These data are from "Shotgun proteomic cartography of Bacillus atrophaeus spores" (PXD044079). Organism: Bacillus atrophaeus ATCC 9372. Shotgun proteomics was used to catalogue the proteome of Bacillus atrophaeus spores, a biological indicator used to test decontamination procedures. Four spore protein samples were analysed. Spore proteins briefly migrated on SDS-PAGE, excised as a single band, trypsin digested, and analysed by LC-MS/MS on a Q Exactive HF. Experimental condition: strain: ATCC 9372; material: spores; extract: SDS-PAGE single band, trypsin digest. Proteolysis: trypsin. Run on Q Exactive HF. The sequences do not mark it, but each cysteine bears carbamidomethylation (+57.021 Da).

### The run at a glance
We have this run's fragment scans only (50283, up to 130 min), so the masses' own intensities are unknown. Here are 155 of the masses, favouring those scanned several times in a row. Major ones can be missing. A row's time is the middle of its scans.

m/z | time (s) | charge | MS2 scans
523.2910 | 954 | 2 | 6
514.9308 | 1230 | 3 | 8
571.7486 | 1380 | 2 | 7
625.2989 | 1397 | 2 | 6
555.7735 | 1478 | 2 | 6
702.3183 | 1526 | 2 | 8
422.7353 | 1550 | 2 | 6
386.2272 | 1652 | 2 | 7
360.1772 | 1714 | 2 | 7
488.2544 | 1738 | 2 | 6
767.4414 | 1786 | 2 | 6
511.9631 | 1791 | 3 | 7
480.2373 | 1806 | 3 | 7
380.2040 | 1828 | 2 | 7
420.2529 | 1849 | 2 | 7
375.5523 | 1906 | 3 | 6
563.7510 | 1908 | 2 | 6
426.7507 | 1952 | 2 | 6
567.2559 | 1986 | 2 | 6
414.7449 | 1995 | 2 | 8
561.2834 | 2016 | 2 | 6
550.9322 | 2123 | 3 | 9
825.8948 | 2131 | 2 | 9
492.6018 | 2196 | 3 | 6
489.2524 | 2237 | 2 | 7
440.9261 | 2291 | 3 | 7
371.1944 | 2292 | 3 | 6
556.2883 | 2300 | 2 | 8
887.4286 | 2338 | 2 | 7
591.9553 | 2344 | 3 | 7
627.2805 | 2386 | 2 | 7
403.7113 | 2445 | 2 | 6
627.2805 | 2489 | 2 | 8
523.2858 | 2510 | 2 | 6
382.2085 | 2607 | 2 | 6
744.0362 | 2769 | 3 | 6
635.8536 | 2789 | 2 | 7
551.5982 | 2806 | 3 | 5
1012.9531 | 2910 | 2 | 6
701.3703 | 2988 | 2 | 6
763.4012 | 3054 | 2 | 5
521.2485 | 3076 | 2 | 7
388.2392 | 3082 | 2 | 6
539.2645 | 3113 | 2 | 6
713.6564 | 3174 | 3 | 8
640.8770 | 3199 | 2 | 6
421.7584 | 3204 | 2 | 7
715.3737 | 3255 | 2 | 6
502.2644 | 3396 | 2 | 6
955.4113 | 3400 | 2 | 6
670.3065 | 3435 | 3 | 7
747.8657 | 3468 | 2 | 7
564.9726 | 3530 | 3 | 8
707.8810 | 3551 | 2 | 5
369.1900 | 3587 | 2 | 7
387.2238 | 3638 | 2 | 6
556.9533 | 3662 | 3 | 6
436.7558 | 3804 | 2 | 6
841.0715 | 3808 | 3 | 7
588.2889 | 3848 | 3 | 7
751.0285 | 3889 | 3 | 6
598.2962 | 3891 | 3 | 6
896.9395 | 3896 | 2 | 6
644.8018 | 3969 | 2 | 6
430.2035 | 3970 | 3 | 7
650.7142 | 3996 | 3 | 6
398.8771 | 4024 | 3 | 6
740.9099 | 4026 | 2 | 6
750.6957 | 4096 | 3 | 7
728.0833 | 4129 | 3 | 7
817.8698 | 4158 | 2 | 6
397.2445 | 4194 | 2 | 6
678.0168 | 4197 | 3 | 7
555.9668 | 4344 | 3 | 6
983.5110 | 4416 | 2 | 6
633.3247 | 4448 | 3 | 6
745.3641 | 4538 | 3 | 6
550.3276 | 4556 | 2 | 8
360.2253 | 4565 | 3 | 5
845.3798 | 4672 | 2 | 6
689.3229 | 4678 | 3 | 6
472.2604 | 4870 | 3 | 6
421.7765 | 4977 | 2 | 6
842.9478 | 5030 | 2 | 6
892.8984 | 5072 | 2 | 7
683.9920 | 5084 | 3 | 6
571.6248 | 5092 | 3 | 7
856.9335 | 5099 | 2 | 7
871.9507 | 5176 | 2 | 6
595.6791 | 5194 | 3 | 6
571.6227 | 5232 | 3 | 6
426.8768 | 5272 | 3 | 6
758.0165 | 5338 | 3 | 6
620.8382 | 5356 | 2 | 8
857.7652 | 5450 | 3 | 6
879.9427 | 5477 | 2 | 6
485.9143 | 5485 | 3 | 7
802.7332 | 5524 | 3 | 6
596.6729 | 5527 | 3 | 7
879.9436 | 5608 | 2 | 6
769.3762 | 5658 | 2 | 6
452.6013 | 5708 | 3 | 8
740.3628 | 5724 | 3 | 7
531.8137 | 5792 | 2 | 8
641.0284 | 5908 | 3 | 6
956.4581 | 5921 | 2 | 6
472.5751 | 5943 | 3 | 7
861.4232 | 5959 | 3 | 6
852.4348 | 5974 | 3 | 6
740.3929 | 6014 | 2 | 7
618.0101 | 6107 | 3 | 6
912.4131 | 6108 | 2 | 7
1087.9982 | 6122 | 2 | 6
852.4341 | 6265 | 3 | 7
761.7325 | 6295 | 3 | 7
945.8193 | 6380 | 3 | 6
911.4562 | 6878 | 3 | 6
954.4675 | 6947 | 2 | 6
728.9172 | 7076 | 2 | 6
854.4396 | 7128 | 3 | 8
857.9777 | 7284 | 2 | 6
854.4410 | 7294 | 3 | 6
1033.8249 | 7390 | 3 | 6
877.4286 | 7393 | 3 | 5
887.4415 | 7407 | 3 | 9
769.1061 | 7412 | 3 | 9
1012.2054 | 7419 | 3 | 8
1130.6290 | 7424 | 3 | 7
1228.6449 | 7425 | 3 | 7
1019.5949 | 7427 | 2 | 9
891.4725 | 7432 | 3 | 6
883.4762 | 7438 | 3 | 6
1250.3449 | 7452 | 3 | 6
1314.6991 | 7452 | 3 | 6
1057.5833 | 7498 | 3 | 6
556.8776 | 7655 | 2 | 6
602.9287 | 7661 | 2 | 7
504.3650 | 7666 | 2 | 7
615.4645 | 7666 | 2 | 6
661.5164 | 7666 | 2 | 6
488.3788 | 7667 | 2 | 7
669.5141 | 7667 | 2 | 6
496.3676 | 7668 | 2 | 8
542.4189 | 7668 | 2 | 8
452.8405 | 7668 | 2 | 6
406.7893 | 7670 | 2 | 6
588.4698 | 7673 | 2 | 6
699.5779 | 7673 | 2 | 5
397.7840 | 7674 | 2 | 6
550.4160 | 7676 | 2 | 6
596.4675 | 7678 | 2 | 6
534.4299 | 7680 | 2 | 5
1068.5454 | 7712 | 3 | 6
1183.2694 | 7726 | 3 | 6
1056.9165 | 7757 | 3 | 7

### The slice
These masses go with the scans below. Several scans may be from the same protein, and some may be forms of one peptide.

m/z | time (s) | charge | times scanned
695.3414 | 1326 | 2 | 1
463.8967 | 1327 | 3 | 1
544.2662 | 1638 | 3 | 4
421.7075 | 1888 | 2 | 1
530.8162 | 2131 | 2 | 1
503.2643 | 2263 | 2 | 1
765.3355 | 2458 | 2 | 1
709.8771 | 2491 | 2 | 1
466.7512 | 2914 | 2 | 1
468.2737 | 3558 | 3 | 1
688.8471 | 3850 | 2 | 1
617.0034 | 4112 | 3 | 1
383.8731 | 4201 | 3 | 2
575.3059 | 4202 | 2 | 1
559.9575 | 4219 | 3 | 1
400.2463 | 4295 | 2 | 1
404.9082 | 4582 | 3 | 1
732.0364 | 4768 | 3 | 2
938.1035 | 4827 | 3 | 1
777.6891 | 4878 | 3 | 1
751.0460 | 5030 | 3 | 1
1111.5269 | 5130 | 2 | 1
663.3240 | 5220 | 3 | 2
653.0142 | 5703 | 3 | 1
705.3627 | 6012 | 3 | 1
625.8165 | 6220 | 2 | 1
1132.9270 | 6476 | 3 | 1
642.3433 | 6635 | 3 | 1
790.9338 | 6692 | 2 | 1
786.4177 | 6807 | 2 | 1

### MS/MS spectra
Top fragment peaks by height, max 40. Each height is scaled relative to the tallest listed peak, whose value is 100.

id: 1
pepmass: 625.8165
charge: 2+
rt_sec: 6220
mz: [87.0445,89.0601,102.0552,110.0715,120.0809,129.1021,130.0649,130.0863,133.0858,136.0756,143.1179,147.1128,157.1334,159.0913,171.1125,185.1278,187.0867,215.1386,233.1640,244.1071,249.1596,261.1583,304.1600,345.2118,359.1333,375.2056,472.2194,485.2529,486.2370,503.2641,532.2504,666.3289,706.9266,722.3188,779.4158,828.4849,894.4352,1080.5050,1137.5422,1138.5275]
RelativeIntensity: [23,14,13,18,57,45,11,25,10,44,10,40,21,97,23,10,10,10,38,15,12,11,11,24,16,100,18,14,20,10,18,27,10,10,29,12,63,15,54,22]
Matched peaks: [(129.1021, "y1-H2O"), (130.0863, "y1-NH3"), (136.0756, "imm Y"), (143.1179, "a2"), (147.1128, "y1"), (159.0913, "imm W"), (171.1125, "b2"), (244.1071, "internal GW"), (359.1333, "internal GWD"), (375.2056, "y3"), (472.2194, "b4"), (485.2529, "y4-H2O"), (486.2370, "y4-NH3"), (503.2641, "y4"), (532.2504, "y8-NH3²⁺"), (666.3289, "y5"), (779.4158, "y6"), (894.4352, "y7"), (1137.5422, "y9")]
Top hit: IGWDLYQPMK
Confidence: secure, 99%

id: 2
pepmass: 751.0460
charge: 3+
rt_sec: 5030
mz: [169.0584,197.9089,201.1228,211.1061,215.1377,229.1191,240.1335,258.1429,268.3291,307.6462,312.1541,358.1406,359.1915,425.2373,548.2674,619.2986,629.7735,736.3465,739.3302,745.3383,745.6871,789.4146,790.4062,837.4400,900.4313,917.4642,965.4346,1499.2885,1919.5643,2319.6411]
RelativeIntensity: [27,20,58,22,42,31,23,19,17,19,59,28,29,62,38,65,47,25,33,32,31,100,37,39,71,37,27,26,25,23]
Matched peaks: [(201.1228, "a2"), (211.1061, "b2-H2O"), (215.1377, "internal TI"), (229.1191, "b2"), (312.1541, "b3-H2O"), (425.2373, "b4-H2O"), (548.2674, "y5"), (619.2986, "y6"), (789.4146, "y8"), (900.4313, "y9-NH3"), (917.4642, "y9")]
Top hit: EVTILYGSQTGNAQGLAENTGK
Confidence: uncertain, 60%

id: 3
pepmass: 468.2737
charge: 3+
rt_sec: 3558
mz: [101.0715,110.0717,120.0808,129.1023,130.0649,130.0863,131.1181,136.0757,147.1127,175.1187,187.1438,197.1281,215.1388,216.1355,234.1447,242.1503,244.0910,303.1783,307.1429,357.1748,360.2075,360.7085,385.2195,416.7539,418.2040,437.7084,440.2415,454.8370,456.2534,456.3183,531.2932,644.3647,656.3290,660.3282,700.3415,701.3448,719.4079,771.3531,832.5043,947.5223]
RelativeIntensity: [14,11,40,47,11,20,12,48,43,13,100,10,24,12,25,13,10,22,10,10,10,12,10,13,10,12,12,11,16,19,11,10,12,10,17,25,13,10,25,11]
Matched peaks: [(101.0715, "imm Q"), (110.0717, "imm H"), (129.1023, "y1-H2O"), (130.0863, "y1-NH3"), (147.1127, "y1"), (187.1438, "a2"), (197.1281, "b2-H2O"), (215.1388, "b2"), (357.1748, "internal LQD"), (416.7539, "y8²⁺"), (456.3183, "y4"), (832.5043, "y8"), (947.5223, "y9")]
Top hit: TILQDPAAHPVIK
Confidence: probable, 90%

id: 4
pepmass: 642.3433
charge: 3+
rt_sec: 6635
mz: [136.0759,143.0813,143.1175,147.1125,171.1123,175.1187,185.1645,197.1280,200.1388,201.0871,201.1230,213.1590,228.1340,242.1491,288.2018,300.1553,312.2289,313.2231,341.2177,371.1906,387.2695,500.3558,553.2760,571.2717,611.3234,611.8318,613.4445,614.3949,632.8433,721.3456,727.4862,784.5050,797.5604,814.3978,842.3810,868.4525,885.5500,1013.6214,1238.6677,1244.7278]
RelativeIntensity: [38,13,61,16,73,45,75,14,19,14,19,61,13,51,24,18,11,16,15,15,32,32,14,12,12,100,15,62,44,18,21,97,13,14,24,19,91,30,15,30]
Matched peaks: none made
Top hit: not identified
Several fragments fit a peptide of similar m/z: VAAVEAEGDAQTGINIVLR (3+, m/z 642.68): b2 171.1123, y1 175.1187, b3 242.1491, y2 288.2018, b4 341.2177, y3 387.2695, y4 500.3558, y5 614.3949, y6 727.4862, y7 784.5050, y8 885.5500

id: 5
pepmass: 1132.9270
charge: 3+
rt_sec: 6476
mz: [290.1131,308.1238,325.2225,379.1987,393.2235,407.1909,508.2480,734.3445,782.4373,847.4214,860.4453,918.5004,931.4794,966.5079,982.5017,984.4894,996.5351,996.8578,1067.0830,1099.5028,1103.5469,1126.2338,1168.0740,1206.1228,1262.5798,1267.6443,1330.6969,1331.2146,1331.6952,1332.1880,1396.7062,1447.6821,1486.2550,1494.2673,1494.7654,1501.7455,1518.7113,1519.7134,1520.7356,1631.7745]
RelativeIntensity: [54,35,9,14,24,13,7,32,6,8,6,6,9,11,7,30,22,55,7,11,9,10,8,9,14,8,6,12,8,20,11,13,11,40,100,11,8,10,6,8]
Matched peaks: none made
Top hit: no reliable match

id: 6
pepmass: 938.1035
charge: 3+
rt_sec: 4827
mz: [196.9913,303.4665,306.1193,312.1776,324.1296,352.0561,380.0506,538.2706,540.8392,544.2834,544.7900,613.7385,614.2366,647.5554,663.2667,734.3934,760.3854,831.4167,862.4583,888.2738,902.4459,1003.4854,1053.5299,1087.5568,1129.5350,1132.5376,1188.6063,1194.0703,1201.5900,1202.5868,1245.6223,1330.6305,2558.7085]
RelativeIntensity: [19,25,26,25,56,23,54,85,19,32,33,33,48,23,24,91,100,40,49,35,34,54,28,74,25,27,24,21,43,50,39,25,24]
Matched peaks: none made
Top hit: none found

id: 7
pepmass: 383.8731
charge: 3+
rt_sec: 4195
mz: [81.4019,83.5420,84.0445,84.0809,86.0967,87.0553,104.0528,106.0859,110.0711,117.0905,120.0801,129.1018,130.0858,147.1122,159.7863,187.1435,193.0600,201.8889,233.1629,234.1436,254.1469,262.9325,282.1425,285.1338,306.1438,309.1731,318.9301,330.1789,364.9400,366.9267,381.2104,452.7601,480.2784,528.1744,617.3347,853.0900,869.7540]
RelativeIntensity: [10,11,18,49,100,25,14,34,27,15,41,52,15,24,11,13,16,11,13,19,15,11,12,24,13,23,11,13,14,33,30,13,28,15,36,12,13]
Matched peaks: [(84.0809, "imm K-NH3"), (86.0967, "imm L/I"), (87.0553, "a1"), (110.0711, "imm H"), (120.0801, "imm F"), (129.1018, "y1-H2O"), (130.0858, "y1-NH3"), (147.1122, "y1"), (234.1436, "y2"), (285.1338, "internal FH"), (309.1731, "y5²⁺"), (381.2104, "y3"), (480.2784, "y4"), (617.3347, "y5")]
Top hit: NGTLFHVFSK
Confidence: secure, 99%

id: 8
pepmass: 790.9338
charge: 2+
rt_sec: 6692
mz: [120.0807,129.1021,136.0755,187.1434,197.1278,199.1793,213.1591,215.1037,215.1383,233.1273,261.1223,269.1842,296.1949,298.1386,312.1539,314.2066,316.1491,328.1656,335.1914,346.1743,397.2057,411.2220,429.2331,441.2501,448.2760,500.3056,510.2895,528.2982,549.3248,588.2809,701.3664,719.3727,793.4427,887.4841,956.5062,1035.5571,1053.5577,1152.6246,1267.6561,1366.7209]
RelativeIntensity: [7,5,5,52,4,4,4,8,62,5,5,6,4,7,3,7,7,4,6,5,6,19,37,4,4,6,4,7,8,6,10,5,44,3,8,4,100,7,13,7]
Matched peaks: [(120.0807, "imm F"), (129.1021, "y1-H2O"), (136.0755, "imm Y"), (187.1434, "a2"), (197.1278, "b2-H2O"), (213.1591, "internal LV"), (215.1037, "internal VD"), (215.1383, "b2"), (233.1273, "internal PY-CO"), (261.1223, "internal PY"), (296.1949, "b3-H2O"), (312.1539, "internal DVP"), (314.2066, "b3"), (328.1656, "internal PFT-H2O"), (335.1914, "y3"), (346.1743, "internal PFT"), (411.2220, "b4-H2O"), (429.2331, "b4"), (448.2760, "y4"), (500.3056, "a5"), (510.2895, "b5-H2O"), (528.2982, "b5"), (549.3248, "y5"), (719.3727, "internal PYPFTI"), (793.4427, "y7"), (956.5062, "y8"), (1035.5571, "y9-H2O"), (1053.5577, "y9"), (1152.6246, "y10"), (1267.6561, "y11"), (1366.7209, "y12")]
Top hit: TLVDVPYPFTISTK
Confidence: secure, 99%

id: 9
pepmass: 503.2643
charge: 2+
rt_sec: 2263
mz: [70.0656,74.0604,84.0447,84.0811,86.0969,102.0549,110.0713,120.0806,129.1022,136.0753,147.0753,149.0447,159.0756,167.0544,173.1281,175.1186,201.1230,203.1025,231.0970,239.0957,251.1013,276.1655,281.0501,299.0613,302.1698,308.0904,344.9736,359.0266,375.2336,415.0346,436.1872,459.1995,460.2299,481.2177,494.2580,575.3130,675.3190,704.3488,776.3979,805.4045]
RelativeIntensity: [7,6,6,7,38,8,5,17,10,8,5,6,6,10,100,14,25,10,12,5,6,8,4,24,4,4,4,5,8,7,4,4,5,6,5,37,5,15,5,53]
Matched peaks: [(74.0604, "imm T"), (84.0447, "imm E-H2O"), (86.0969, "imm L/I"), (102.0549, "imm E"), (173.1281, "a2"), (175.1186, "y1"), (201.1230, "b2"), (203.1025, "internal TE-CO"), (231.0970, "internal TE"), (276.1655, "y2"), (302.1698, "b3"), (375.2336, "y3"), (494.2580, "prec-H2O²⁺"), (575.3130, "y5"), (704.3488, "y6"), (805.4045, "y7")]
Top hit: SITEAEVTR
Confidence: secure, 99%

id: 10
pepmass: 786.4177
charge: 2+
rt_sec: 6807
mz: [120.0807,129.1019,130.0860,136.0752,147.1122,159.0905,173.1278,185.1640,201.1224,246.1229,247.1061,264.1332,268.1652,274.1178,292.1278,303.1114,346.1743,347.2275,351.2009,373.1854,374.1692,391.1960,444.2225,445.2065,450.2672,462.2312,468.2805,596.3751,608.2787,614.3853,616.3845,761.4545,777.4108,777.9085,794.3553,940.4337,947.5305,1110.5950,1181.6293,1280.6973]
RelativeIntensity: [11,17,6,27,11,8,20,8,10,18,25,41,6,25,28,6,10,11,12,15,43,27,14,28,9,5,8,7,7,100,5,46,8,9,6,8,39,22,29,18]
Matched peaks: [(120.0807, "imm F"), (129.1019, "y1-H2O"), (130.0860, "y1-NH3"), (136.0752, "imm Y"), (147.1122, "y1"), (159.0905, "imm W"), (173.1278, "internal TV-CO"), (201.1224, "internal TV"), (264.1332, "a2"), (268.1652, "internal PGL"), (274.1178, "b2-H2O"), (292.1278, "b2"), (347.2275, "y3"), (373.1854, "b3-H2O"), (374.1692, "b3-NH3"), (391.1960, "b3"), (444.2225, "b4-H2O"), (445.2065, "b4-NH3"), (462.2312, "b4"), (468.2805, "internal PGLTV"), (596.3751, "y6-H2O"), (614.3853, "y6"), (761.4545, "y7"), (777.4108, "prec-H2O²⁺"), (777.9085, "prec-H2O²⁺ isotope"), (794.3553, "b6-NH3"), (940.4337, "b7-H2O"), (947.5305, "y8"), (1110.5950, "y9"), (1181.6293, "y10"), (1280.6973, "y11")]
Top hit: QYVAYWFPGLTVK
Confidence: secure, 99%

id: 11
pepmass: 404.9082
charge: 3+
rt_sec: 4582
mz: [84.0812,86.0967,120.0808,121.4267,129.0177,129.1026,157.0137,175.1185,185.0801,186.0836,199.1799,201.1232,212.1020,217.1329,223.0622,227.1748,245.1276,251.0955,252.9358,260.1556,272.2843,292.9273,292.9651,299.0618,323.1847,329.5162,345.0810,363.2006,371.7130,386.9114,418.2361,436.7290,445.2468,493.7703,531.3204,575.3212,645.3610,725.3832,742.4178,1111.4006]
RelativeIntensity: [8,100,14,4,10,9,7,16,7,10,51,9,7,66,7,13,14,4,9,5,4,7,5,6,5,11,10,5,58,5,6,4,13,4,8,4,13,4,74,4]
Matched peaks: [(84.0812, "imm K-NH3"), (86.0967, "imm L/I"), (120.0808, "imm F"), (175.1185, "y1"), (199.1799, "a2"), (212.1020, "internal PN"), (217.1329, "internal PF-CO"), (227.1748, "b2"), (245.1276, "internal PF"), (323.1847, "y5²⁺"), (329.5162, "y8³⁺"), (363.2006, "y6-NH3²⁺"), (371.7130, "y6²⁺"), (418.2361, "y3"), (436.7290, "y7-NH3²⁺"), (445.2468, "y7²⁺"), (493.7703, "y8²⁺"), (531.3204, "y4"), (645.3610, "y5"), (725.3832, "y6-NH3"), (742.4178, "y6")]
Top hit: IIPFPNLKDR
Confidence: secure, 99%

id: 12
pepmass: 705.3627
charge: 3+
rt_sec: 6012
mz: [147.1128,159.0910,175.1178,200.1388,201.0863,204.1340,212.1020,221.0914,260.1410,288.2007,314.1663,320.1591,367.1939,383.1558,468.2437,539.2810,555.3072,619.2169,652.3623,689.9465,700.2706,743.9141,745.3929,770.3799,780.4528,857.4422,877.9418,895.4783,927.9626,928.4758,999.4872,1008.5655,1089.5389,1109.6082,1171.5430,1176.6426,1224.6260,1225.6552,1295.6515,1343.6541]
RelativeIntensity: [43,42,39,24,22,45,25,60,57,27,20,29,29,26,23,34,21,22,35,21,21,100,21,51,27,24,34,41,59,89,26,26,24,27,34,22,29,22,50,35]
Matched peaks: [(147.1128, "y1"), (204.1340, "y2"), (260.1410, "b2"), (314.1663, "internal ELA"), (367.1939, "y3"), (468.2437, "y4"), (539.2810, "y5"), (555.3072, "y10²⁺"), (652.3623, "y6"), (780.4528, "y7"), (895.4783, "y8"), (927.9626, "y17²⁺"), (1008.5655, "y9"), (1109.6082, "y10"), (1224.6260, "y11"), (1295.6515, "y12")]
Top hit: MKTSEELADTIDKLATYGK
Confidence: secure, 99%

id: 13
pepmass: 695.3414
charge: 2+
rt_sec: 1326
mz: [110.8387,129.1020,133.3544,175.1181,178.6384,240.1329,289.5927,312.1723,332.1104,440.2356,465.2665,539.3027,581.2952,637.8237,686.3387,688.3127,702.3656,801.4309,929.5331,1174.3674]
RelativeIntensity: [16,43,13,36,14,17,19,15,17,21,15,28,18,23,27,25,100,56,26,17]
Matched peaks: [(175.1181, "y1"), (312.1723, "y2"), (332.1104, "b3"), (440.2356, "y3"), (465.2665, "y7²⁺"), (539.3027, "y4"), (637.8237, "y10²⁺"), (686.3387, "prec-H2O²⁺"), (688.3127, "b6"), (702.3656, "y5"), (801.4309, "y6"), (929.5331, "y7")]
Top hit: DTDEKVYVQHR
Confidence: secure, 99%

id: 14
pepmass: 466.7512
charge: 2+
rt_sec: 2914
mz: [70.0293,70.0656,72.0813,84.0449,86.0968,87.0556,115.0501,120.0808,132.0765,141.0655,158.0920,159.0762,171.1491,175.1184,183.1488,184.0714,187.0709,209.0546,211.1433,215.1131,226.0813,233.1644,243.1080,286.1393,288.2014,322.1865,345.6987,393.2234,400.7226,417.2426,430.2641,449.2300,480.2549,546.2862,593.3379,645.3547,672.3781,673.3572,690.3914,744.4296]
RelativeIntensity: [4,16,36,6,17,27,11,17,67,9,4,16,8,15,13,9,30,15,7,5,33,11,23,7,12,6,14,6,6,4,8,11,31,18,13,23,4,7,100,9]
Matched peaks: [(70.0656, "imm P"), (84.0449, "imm Q-NH3"), (86.0968, "imm L/I"), (87.0556, "a1"), (120.0808, "imm F"), (141.0655, "internal SA-H2O"), (158.0920, "y1-NH3"), (159.0762, "internal SA"), (175.1184, "y1"), (183.1488, "internal PI-CO"), (211.1433, "internal PI"), (215.1131, "a2"), (226.0813, "b2-NH3"), (243.1080, "b2"), (322.1865, "y2"), (345.6987, "y6²⁺"), (393.2234, "y3"), (400.7226, "y7-H2O²⁺"), (480.2549, "y4"), (593.3379, "y5"), (672.3781, "y6-H2O"), (690.3914, "y6")]
Top hit: NQPISAFR
Confidence: secure, 99%
Another precursor seems to contribute: GEVVEELR (2+, m/z 465.75): b2 187.0709, b3 286.1393, y2 288.2014, y3 417.2426, y4 546.2862, y5 645.3547

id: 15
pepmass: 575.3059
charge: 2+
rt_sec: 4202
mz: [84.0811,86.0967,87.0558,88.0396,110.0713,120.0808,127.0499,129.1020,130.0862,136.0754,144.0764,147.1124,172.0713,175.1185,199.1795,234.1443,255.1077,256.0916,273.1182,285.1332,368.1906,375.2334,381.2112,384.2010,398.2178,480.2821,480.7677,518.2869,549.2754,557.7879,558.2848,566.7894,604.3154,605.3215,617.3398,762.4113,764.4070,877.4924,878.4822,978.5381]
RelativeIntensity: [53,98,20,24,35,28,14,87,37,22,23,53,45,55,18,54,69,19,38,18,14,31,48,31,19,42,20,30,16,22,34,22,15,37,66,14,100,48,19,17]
The same neutral mass as scan 7, in a different charge state and at about the same time. The peaks in common include scan 7's y1, y2, y3, y4 and y5.
Matched peaks: [(84.0811, "imm K-NH3"), (86.0967, "imm L/I"), (87.0558, "a1"), (110.0713, "imm H"), (120.0808, "imm F"), (129.1020, "y1-H2O"), (130.0862, "y1-NH3"), (144.0764, "a2"), (147.1124, "y1"), (172.0713, "b2"), (234.1443, "y2"), (255.1077, "b3-H2O"), (256.0916, "b3-NH3"), (273.1182, "b3"), (285.1332, "internal FH"), (368.1906, "b4-H2O"), (381.2112, "y3"), (384.2010, "internal FHV"), (398.2178, "internal LFH"), (480.2821, "y4"), (480.7677, "y8-H2O²⁺"), (518.2869, "y9²⁺"), (566.7894, "prec-NH3²⁺"), (617.3398, "y5"), (764.4070, "y6"), (877.4924, "y7"), (978.5381, "y8")]
Top hit: NGTLFHVFSK
Confidence: secure, 99%

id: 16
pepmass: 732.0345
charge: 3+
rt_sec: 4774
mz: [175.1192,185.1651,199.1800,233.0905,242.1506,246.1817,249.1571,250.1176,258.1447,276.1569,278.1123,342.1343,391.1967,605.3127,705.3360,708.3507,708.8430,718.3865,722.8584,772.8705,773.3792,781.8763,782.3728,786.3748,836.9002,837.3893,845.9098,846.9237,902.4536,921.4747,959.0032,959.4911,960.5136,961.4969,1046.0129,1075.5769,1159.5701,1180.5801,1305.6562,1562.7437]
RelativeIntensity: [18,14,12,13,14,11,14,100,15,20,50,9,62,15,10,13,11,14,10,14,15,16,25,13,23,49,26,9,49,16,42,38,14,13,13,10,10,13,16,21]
Matched peaks: [(242.1506, "internal LQ"), (250.1176, "a2"), (258.1447, "y2-H2O"), (276.1569, "y2"), (278.1123, "b2"), (391.1967, "b3"), (605.3127, "y5"), (708.3507, "y12-H2O²⁺"), (708.8430, "y12-NH3²⁺"), (718.3865, "y6"), (772.8705, "y13-H2O²⁺"), (773.3792, "y13-NH3²⁺"), (781.8763, "y13²⁺"), (782.3728, "y13²⁺ isotope"), (786.3748, "b13-H2O²⁺"), (836.9002, "y14-H2O²⁺"), (837.3893, "y14-NH3²⁺"), (845.9098, "y14²⁺"), (902.4536, "y15²⁺"), (959.0032, "y16²⁺"), (1305.6562, "y11"), (1562.7437, "y13")]
Top hit: NYLLQEQTDENKLSEIEK
Confidence: probable, 90%

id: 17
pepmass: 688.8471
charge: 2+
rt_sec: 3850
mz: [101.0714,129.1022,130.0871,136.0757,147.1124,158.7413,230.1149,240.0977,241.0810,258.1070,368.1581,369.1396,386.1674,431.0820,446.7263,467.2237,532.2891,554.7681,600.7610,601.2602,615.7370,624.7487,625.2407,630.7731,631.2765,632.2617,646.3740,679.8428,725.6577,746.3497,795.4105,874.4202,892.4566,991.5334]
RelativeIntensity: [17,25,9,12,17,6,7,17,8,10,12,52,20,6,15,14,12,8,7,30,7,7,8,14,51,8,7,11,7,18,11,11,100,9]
Matched peaks: [(101.0714, "a1"), (129.1022, "y1-H2O"), (130.0871, "y1-NH3"), (136.0757, "imm Y"), (147.1124, "y1"), (230.1149, "a2"), (240.0977, "b2-H2O"), (241.0810, "b2-NH3"), (258.1070, "b2"), (368.1581, "b3-H2O"), (369.1396, "b3-NH3"), (386.1674, "b3"), (446.7263, "y8²⁺"), (467.2237, "b4-H2O"), (679.8428, "prec-H2O²⁺"), (795.4105, "y7"), (892.4566, "y8"), (991.5334, "y9")]
Top hit: QEQVPPMYSAVK
Confidence: probable, 90%

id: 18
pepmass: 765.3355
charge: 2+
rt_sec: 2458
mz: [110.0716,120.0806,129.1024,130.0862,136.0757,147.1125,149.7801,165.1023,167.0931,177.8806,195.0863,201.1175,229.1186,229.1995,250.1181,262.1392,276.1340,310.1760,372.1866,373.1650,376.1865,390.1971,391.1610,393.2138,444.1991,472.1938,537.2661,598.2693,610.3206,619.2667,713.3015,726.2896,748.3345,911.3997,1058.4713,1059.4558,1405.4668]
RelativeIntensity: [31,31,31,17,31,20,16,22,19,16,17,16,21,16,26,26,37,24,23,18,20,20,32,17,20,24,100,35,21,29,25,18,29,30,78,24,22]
Matched peaks: [(110.0716, "imm H"), (120.0806, "imm F"), (129.1024, "y1-H2O"), (130.0862, "y1-NH3"), (136.0757, "imm Y"), (147.1125, "y1"), (167.0931, "internal GH-CO"), (195.0863, "internal GH"), (250.1181, "a2"), (310.1760, "y2"), (393.2138, "y3-H2O"), (444.1991, "a4"), (472.1938, "b4"), (598.2693, "y10²⁺"), (610.3206, "y5"), (619.2667, "b5"), (911.3997, "y8"), (1058.4713, "y9")]
Top hit: NYGHFEGDAQTYK
Confidence: secure, 99%

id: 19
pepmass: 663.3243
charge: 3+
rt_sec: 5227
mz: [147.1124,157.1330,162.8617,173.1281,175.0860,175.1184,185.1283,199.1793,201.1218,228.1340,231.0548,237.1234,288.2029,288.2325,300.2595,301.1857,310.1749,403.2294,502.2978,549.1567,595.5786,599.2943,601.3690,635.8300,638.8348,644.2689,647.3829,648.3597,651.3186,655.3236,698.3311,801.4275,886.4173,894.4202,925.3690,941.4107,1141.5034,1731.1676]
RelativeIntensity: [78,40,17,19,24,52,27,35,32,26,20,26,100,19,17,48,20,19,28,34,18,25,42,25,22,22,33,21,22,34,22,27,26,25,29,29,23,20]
Matched peaks: none made
Top hit: no peptide assigned

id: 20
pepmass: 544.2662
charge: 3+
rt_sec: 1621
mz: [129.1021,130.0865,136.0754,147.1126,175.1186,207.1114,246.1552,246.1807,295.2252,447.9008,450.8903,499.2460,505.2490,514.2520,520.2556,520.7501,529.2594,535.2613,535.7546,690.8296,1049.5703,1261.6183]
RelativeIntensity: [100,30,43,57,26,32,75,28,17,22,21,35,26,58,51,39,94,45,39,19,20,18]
Matched peaks: none made
Top hit: no confident match

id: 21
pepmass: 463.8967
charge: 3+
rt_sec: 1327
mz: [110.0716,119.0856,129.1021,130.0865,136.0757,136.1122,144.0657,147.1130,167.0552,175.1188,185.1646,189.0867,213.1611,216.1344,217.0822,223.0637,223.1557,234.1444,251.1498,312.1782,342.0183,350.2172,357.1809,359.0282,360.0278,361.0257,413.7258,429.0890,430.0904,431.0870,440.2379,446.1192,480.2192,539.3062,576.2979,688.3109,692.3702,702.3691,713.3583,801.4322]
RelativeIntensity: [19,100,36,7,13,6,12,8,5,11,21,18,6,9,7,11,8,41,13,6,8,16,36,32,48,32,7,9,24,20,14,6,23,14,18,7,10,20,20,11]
The same neutral mass as scan 13, at another charge and at about the same time. The peaks in common include that scan's b6, y1, y2, y3, y4, y5 and y6.
Matched peaks: [(110.0716, "imm H"), (136.0757, "imm Y"), (175.1188, "y1"), (189.0867, "a2"), (217.0822, "b2"), (312.1782, "y2"), (440.2379, "y3"), (539.3062, "y4"), (688.3109, "b6"), (702.3691, "y5"), (801.4322, "y6")]
Top hit: DTDEKVYVQHR
Confidence: secure, 99%

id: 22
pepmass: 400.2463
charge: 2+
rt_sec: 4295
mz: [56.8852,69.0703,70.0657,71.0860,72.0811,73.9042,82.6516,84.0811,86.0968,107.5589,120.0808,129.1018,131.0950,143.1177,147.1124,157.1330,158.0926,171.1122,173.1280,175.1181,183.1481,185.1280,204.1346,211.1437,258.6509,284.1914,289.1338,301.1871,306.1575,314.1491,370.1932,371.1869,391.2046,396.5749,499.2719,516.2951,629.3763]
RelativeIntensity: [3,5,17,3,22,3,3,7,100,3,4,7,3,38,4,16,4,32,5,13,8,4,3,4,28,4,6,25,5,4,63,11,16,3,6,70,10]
Matched peaks: [(70.0657, "imm P"), (72.0811, "imm V"), (86.0968, "imm L/I"), (143.1177, "a2"), (158.0926, "y1-NH3"), (171.1122, "b2"), (175.1181, "y1"), (183.1481, "internal IP-CO"), (211.1437, "internal IP"), (258.6509, "y4²⁺"), (284.1914, "b3"), (289.1338, "y2-NH3"), (306.1575, "y2"), (499.2719, "y4-NH3"), (516.2951, "y4"), (629.3763, "y5")]
Top hit: AVIPIMR
Confidence: secure, 98%

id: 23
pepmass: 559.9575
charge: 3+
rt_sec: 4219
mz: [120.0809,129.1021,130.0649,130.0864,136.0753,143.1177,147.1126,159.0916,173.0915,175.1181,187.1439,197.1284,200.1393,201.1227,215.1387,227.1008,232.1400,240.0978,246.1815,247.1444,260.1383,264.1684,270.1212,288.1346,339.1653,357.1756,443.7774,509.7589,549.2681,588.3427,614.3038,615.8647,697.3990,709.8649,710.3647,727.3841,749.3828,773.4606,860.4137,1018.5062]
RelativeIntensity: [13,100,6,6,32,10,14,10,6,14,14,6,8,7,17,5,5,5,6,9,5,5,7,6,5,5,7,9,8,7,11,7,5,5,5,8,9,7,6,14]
Matched peaks: [(129.1021, "y1-H2O"), (130.0864, "y1-NH3"), (136.0753, "imm Y"), (147.1126, "y1"), (159.0916, "imm W"), (200.1393, "y2-H2O"), (201.1227, "y2-NH3"), (260.1383, "b2"), (509.7589, "y8²⁺"), (614.3038, "y5"), (709.8649, "y11²⁺"), (710.3647, "y6-NH3"), (727.3841, "y6"), (1018.5062, "y8")]
Top hit: MKWTIYQLHQMAK
Confidence: probable, 90%

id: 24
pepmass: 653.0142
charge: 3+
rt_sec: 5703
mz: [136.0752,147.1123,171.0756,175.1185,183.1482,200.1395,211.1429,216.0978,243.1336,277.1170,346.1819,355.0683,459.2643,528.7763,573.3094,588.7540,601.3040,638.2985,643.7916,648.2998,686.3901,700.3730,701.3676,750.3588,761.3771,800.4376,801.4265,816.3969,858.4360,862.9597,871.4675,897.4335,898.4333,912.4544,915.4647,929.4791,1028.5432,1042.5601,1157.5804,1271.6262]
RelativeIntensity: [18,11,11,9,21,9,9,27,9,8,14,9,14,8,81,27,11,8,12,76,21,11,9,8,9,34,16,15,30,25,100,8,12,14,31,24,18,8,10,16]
Matched peaks: [(175.1185, "y1"), (216.0978, "b2"), (243.1336, "internal LE"), (346.1819, "y3"), (459.2643, "y4"), (573.3094, "y5"), (601.3040, "internal PFRAE"), (686.3901, "y6"), (700.3730, "internal PFRAEV"), (800.4376, "y7"), (816.3969, "b7"), (862.9597, "y15-NH3²⁺"), (871.4675, "y15²⁺"), (898.4333, "b8-NH3"), (912.4544, "y8-NH3"), (915.4647, "b8"), (929.4791, "y8"), (1028.5432, "b9"), (1042.5601, "y9"), (1157.5804, "b10"), (1271.6262, "b11")]
Top hit: TNPFRAEVLENINLNGR
Confidence: secure, 99%
Another precursor seems to contribute: TDKYIEFEAPLPGDMTK (3+, m/z 652.32): y1 147.1123, y6 648.2998, b6 750.3588, y8 858.4360, b7 897.4335

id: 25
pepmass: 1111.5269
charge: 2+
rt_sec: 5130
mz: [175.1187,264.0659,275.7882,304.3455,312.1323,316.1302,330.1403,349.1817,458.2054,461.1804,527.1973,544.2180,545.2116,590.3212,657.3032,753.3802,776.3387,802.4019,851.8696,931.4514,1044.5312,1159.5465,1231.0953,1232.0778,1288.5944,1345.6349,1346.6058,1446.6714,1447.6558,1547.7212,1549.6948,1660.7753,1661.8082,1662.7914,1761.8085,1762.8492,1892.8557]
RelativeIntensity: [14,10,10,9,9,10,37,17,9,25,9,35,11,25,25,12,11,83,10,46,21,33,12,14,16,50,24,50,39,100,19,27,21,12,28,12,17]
Matched peaks: none made
Top hit: unidentified
Several fragments fit a peptide of similar m/z: NSQMTITTGEDIEPDQLSSR (2+, m/z 1111.52): y1 175.1187, b3 330.1403, y3 349.1817, b4 461.1804, y5 590.3212, y7 802.4019, y8 931.4514, y9 1044.5312, y11 1288.5944, y13 1446.6714, y14 1547.7212

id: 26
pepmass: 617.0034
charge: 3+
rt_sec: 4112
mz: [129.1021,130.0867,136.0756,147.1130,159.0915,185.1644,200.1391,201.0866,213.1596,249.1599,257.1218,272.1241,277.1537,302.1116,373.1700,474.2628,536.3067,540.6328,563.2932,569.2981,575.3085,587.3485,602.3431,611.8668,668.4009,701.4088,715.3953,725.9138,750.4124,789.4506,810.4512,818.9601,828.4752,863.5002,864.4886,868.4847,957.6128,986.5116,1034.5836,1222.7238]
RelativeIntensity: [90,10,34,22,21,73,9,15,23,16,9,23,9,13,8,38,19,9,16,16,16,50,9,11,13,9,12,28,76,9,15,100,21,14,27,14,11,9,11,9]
Matched peaks: [(129.1021, "y1-H2O"), (130.0867, "y1-NH3"), (136.0756, "imm Y"), (147.1130, "y1"), (200.1391, "y2-H2O"), (257.1218, "internal ANA"), (272.1241, "b3"), (373.1700, "b4"), (474.2628, "y5"), (587.3485, "y6"), (750.4124, "y7"), (789.4506, "y14²⁺"), (863.5002, "y8"), (986.5116, "b9")]
Top hit: GDVTKKEDLLYIANAAK
Confidence: probable, 90%

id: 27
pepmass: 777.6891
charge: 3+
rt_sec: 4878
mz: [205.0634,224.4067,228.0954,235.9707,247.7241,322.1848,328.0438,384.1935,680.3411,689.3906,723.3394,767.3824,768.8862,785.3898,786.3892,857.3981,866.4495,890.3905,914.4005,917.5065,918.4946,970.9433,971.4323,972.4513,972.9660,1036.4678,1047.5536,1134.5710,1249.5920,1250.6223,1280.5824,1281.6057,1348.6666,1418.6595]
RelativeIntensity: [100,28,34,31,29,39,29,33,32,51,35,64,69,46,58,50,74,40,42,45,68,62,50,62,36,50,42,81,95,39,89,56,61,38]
Matched peaks: none made
Top hit: no confident match

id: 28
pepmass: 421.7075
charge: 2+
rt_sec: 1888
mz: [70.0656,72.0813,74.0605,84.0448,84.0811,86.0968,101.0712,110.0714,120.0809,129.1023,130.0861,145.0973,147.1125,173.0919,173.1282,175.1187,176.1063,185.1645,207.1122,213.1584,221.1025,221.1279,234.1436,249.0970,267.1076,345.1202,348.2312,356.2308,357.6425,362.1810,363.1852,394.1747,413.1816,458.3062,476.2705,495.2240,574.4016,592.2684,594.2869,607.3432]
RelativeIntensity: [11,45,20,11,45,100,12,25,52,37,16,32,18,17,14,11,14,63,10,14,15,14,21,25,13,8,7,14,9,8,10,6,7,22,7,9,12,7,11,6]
Matched peaks: [(72.0813, "imm V"), (74.0605, "imm T"), (84.0811, "imm K-NH3"), (120.0809, "imm F"), (129.1023, "y1-H2O"), (130.0861, "y1-NH3"), (147.1125, "y1"), (221.1279, "a2"), (234.1436, "y2"), (394.1747, "y3"), (495.2240, "y4"), (594.2869, "y5")]
Top hit: FTVTCSK
Confidence: secure, 99%

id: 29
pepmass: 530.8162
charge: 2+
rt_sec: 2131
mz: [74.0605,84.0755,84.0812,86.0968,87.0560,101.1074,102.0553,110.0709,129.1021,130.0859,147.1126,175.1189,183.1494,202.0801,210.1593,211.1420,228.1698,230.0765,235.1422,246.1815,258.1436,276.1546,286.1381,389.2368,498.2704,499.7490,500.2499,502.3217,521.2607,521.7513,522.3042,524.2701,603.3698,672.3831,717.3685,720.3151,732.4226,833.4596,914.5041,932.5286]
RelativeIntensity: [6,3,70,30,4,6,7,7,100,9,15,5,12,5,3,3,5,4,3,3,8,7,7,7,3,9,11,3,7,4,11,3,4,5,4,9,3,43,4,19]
Matched peaks: [(74.0605, "imm T"), (84.0812, "imm K-NH3"), (86.0968, "imm L/I"), (101.1074, "a1"), (102.0553, "imm E"), (129.1021, "y1-H2O"), (130.0859, "y1-NH3"), (147.1126, "y1"), (210.1593, "b2-H2O"), (211.1420, "b2-NH3"), (228.1698, "b2"), (258.1436, "y2-H2O"), (276.1546, "y2"), (389.2368, "y3"), (502.3217, "y4"), (522.3042, "prec-NH3²⁺"), (603.3698, "y5"), (833.4596, "y7"), (932.5286, "y8")]
Top hit: KVTETLLEK
Confidence: secure, 99%

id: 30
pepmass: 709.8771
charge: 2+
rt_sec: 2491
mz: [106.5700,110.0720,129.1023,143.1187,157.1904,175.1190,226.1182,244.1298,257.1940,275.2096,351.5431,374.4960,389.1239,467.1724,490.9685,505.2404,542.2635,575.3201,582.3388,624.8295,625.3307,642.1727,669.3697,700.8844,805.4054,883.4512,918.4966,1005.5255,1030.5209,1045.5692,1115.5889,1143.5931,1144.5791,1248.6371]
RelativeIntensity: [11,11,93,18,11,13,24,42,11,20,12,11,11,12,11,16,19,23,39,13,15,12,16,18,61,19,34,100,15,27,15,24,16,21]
Compared with scan 9, the neutral mass is about 413.23 Da heavier. Shared peaks include that scan's y1, y5 and y7.
Matched peaks: [(143.1187, "a2"), (175.1190, "y1"), (244.1298, "internal DK"), (575.3201, "y5"), (624.8295, "y11²⁺"), (625.3307, "y11²⁺ isotope"), (700.8844, "prec-H2O²⁺"), (805.4054, "y7"), (918.4966, "y8"), (1005.5255, "y9"), (1115.5889, "y10-H2O"), (1143.5931, "b11"), (1248.6371, "y11")]
Top hit: AVDKSITEAEVTR
Confidence: secure, 99%

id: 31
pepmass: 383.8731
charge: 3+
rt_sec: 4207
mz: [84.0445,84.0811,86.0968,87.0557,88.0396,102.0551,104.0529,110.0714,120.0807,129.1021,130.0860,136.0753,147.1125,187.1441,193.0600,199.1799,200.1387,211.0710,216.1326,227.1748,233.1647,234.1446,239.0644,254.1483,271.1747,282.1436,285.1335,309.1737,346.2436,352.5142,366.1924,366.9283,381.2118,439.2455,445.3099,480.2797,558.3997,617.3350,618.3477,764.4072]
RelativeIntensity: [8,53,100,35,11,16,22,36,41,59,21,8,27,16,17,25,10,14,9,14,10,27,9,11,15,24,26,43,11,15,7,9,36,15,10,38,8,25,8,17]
The same precursor as scan 7 and at about the same time. Recurring here: that scan's y1, y2, y3, y4, y5 and y5²⁺.
Matched peaks: [(84.0811, "imm K-NH3"), (86.0968, "imm L/I"), (87.0557, "a1"), (110.0714, "imm H"), (120.0807, "imm F"), (129.1021, "y1-H2O"), (130.0860, "y1-NH3"), (147.1125, "y1"), (216.1326, "y2-H2O"), (234.1446, "y2"), (285.1335, "internal FH"), (309.1737, "y5²⁺"), (381.2118, "y3"), (439.2455, "y7²⁺"), (480.2797, "y4"), (617.3350, "y5"), (764.4072, "y6")]
Top hit: NGTLFHVFSK
Confidence: secure, 99%

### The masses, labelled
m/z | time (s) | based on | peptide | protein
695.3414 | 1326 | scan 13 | DTDEKVYVQHR | Sulfite reductase (Flavoprotein alpha-subunit) (A0ABM5M1E1)
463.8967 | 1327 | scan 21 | DTDEKVYVQHR | Sulfite reductase (Flavoprotein alpha-subunit) (A0ABM5M1E1)
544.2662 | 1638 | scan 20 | unlabelled | -
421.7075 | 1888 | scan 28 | FTVTCSK | truB
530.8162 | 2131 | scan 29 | KVTETLLEK | fabG
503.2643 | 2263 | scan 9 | SITEAEVTR | truB
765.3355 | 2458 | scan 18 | NYGHFEGDAQTYK | Acetoin dehydrogenase E1 component TPP-dependent alpha subunit (A0ABN3Z5V3)
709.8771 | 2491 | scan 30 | AVDKSITEAEVTR | truB
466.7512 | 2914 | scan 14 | NQPISAFR | C1q domain-containing protein (A0ABM5M1M3)
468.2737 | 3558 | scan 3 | TILQDPAAHPVIK | Hydrolase (A0ABM5LZZ7)
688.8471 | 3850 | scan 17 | QEQVPPMYSAVK | truB
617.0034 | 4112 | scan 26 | GDVTKKEDLLYIANAAK | fabG
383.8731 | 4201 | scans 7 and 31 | NGTLFHVFSK | L-aspartate/L-glutamate permease (A0ABN3ZE36)
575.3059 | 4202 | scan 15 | NGTLFHVFSK | L-aspartate/L-glutamate permease (A0ABN3ZE36)
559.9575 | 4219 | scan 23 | MKWTIYQLHQMAK | DUF177 domain-containing protein (A0ABN3Z984)
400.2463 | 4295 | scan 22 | AVIPIMR | fabG
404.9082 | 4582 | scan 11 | IIPFPNLKDR | Hydrolase (A0ABM5LZZ7)
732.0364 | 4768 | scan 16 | NYLLQEQTDENKLSEIEK | Acetoin dehydrogenase E1 component TPP-dependent alpha subunit (A0ABN3Z5V3)
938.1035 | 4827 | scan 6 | unlabelled | -
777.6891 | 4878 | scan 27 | unlabelled | -
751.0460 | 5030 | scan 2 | EVTILYGSQTGNAQGLAENTGK (uncertain) | Sulfite reductase (Flavoprotein alpha-subunit) (A0ABM5M1E1), if the peptide is right
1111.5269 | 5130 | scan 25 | unlabelled | -
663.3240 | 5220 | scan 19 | unlabelled | -
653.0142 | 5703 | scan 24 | TNPFRAEVLENINLNGR | Sulfite reductase (Flavoprotein alpha-subunit) (A0ABM5M1E1)
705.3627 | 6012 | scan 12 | MKTSEELADTIDKLATYGK | rlmH
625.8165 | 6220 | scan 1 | IGWDLYQPMK | aroK
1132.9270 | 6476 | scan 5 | unlabelled | -
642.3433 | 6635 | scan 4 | unlabelled | -
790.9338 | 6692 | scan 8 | TLVDVPYPFTISTK | DUF177 domain-containing protein (A0ABN3Z984)
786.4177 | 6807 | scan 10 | QYVAYWFPGLTVK | L-aspartate/L-glutamate permease (A0ABN3ZE36)

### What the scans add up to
- Scans 3 and 11: 2 peptides of Hydrolase (BATR1942_11890, A0ABM5LZZ7). These scans cover residues 10-19 and 187-199 of its 334 residues.
- Scans 7, 10, 15 and 31: 2 peptides of L-aspartate/L-glutamate permease (BATR1942_15180, A0ABN3ZE36). These scans cover residues 112-124 and 323-332 of its 520 residues.
- Scans 8 and 23: 2 peptides of DUF177 domain-containing protein (BATR1942_05325, A0ABN3Z984). These scans cover residues 1-13 and 70-83 of its 172 residues.
- Scans 9, 17, 28 and 30: 4 peptides of tRNA pseudouridine synthase B (truB, A0ABN3ZD34). These scans cover residues 91-103, 112-123 and 168-174 of its 309 residues.
- Scans 13, 21 and 24: 2 peptides of Sulfite reductase (Flavoprotein alpha-subunit) (BATR1942_14675, A0ABM5M1E1). These scans cover residues 235-251 and 527-537 of its 605 residues. Scan 2 may belong here too.
- Scans 16 and 18: 2 peptides of Acetoin dehydrogenase E1 component TPP-dependent alpha subunit (BATR1942_01640, A0ABN3Z5V3). These scans cover residues 248-260 and 280-297 of its 329 residues.
- Scans 22, 26 and 29: 3 peptides of 3-ketoacyl-(Acyl-carrier-protein) reductase (fabG, A0ABM5LZX1). These scans cover residues 16-24, 58-74 and 122-128 of its 255 residues.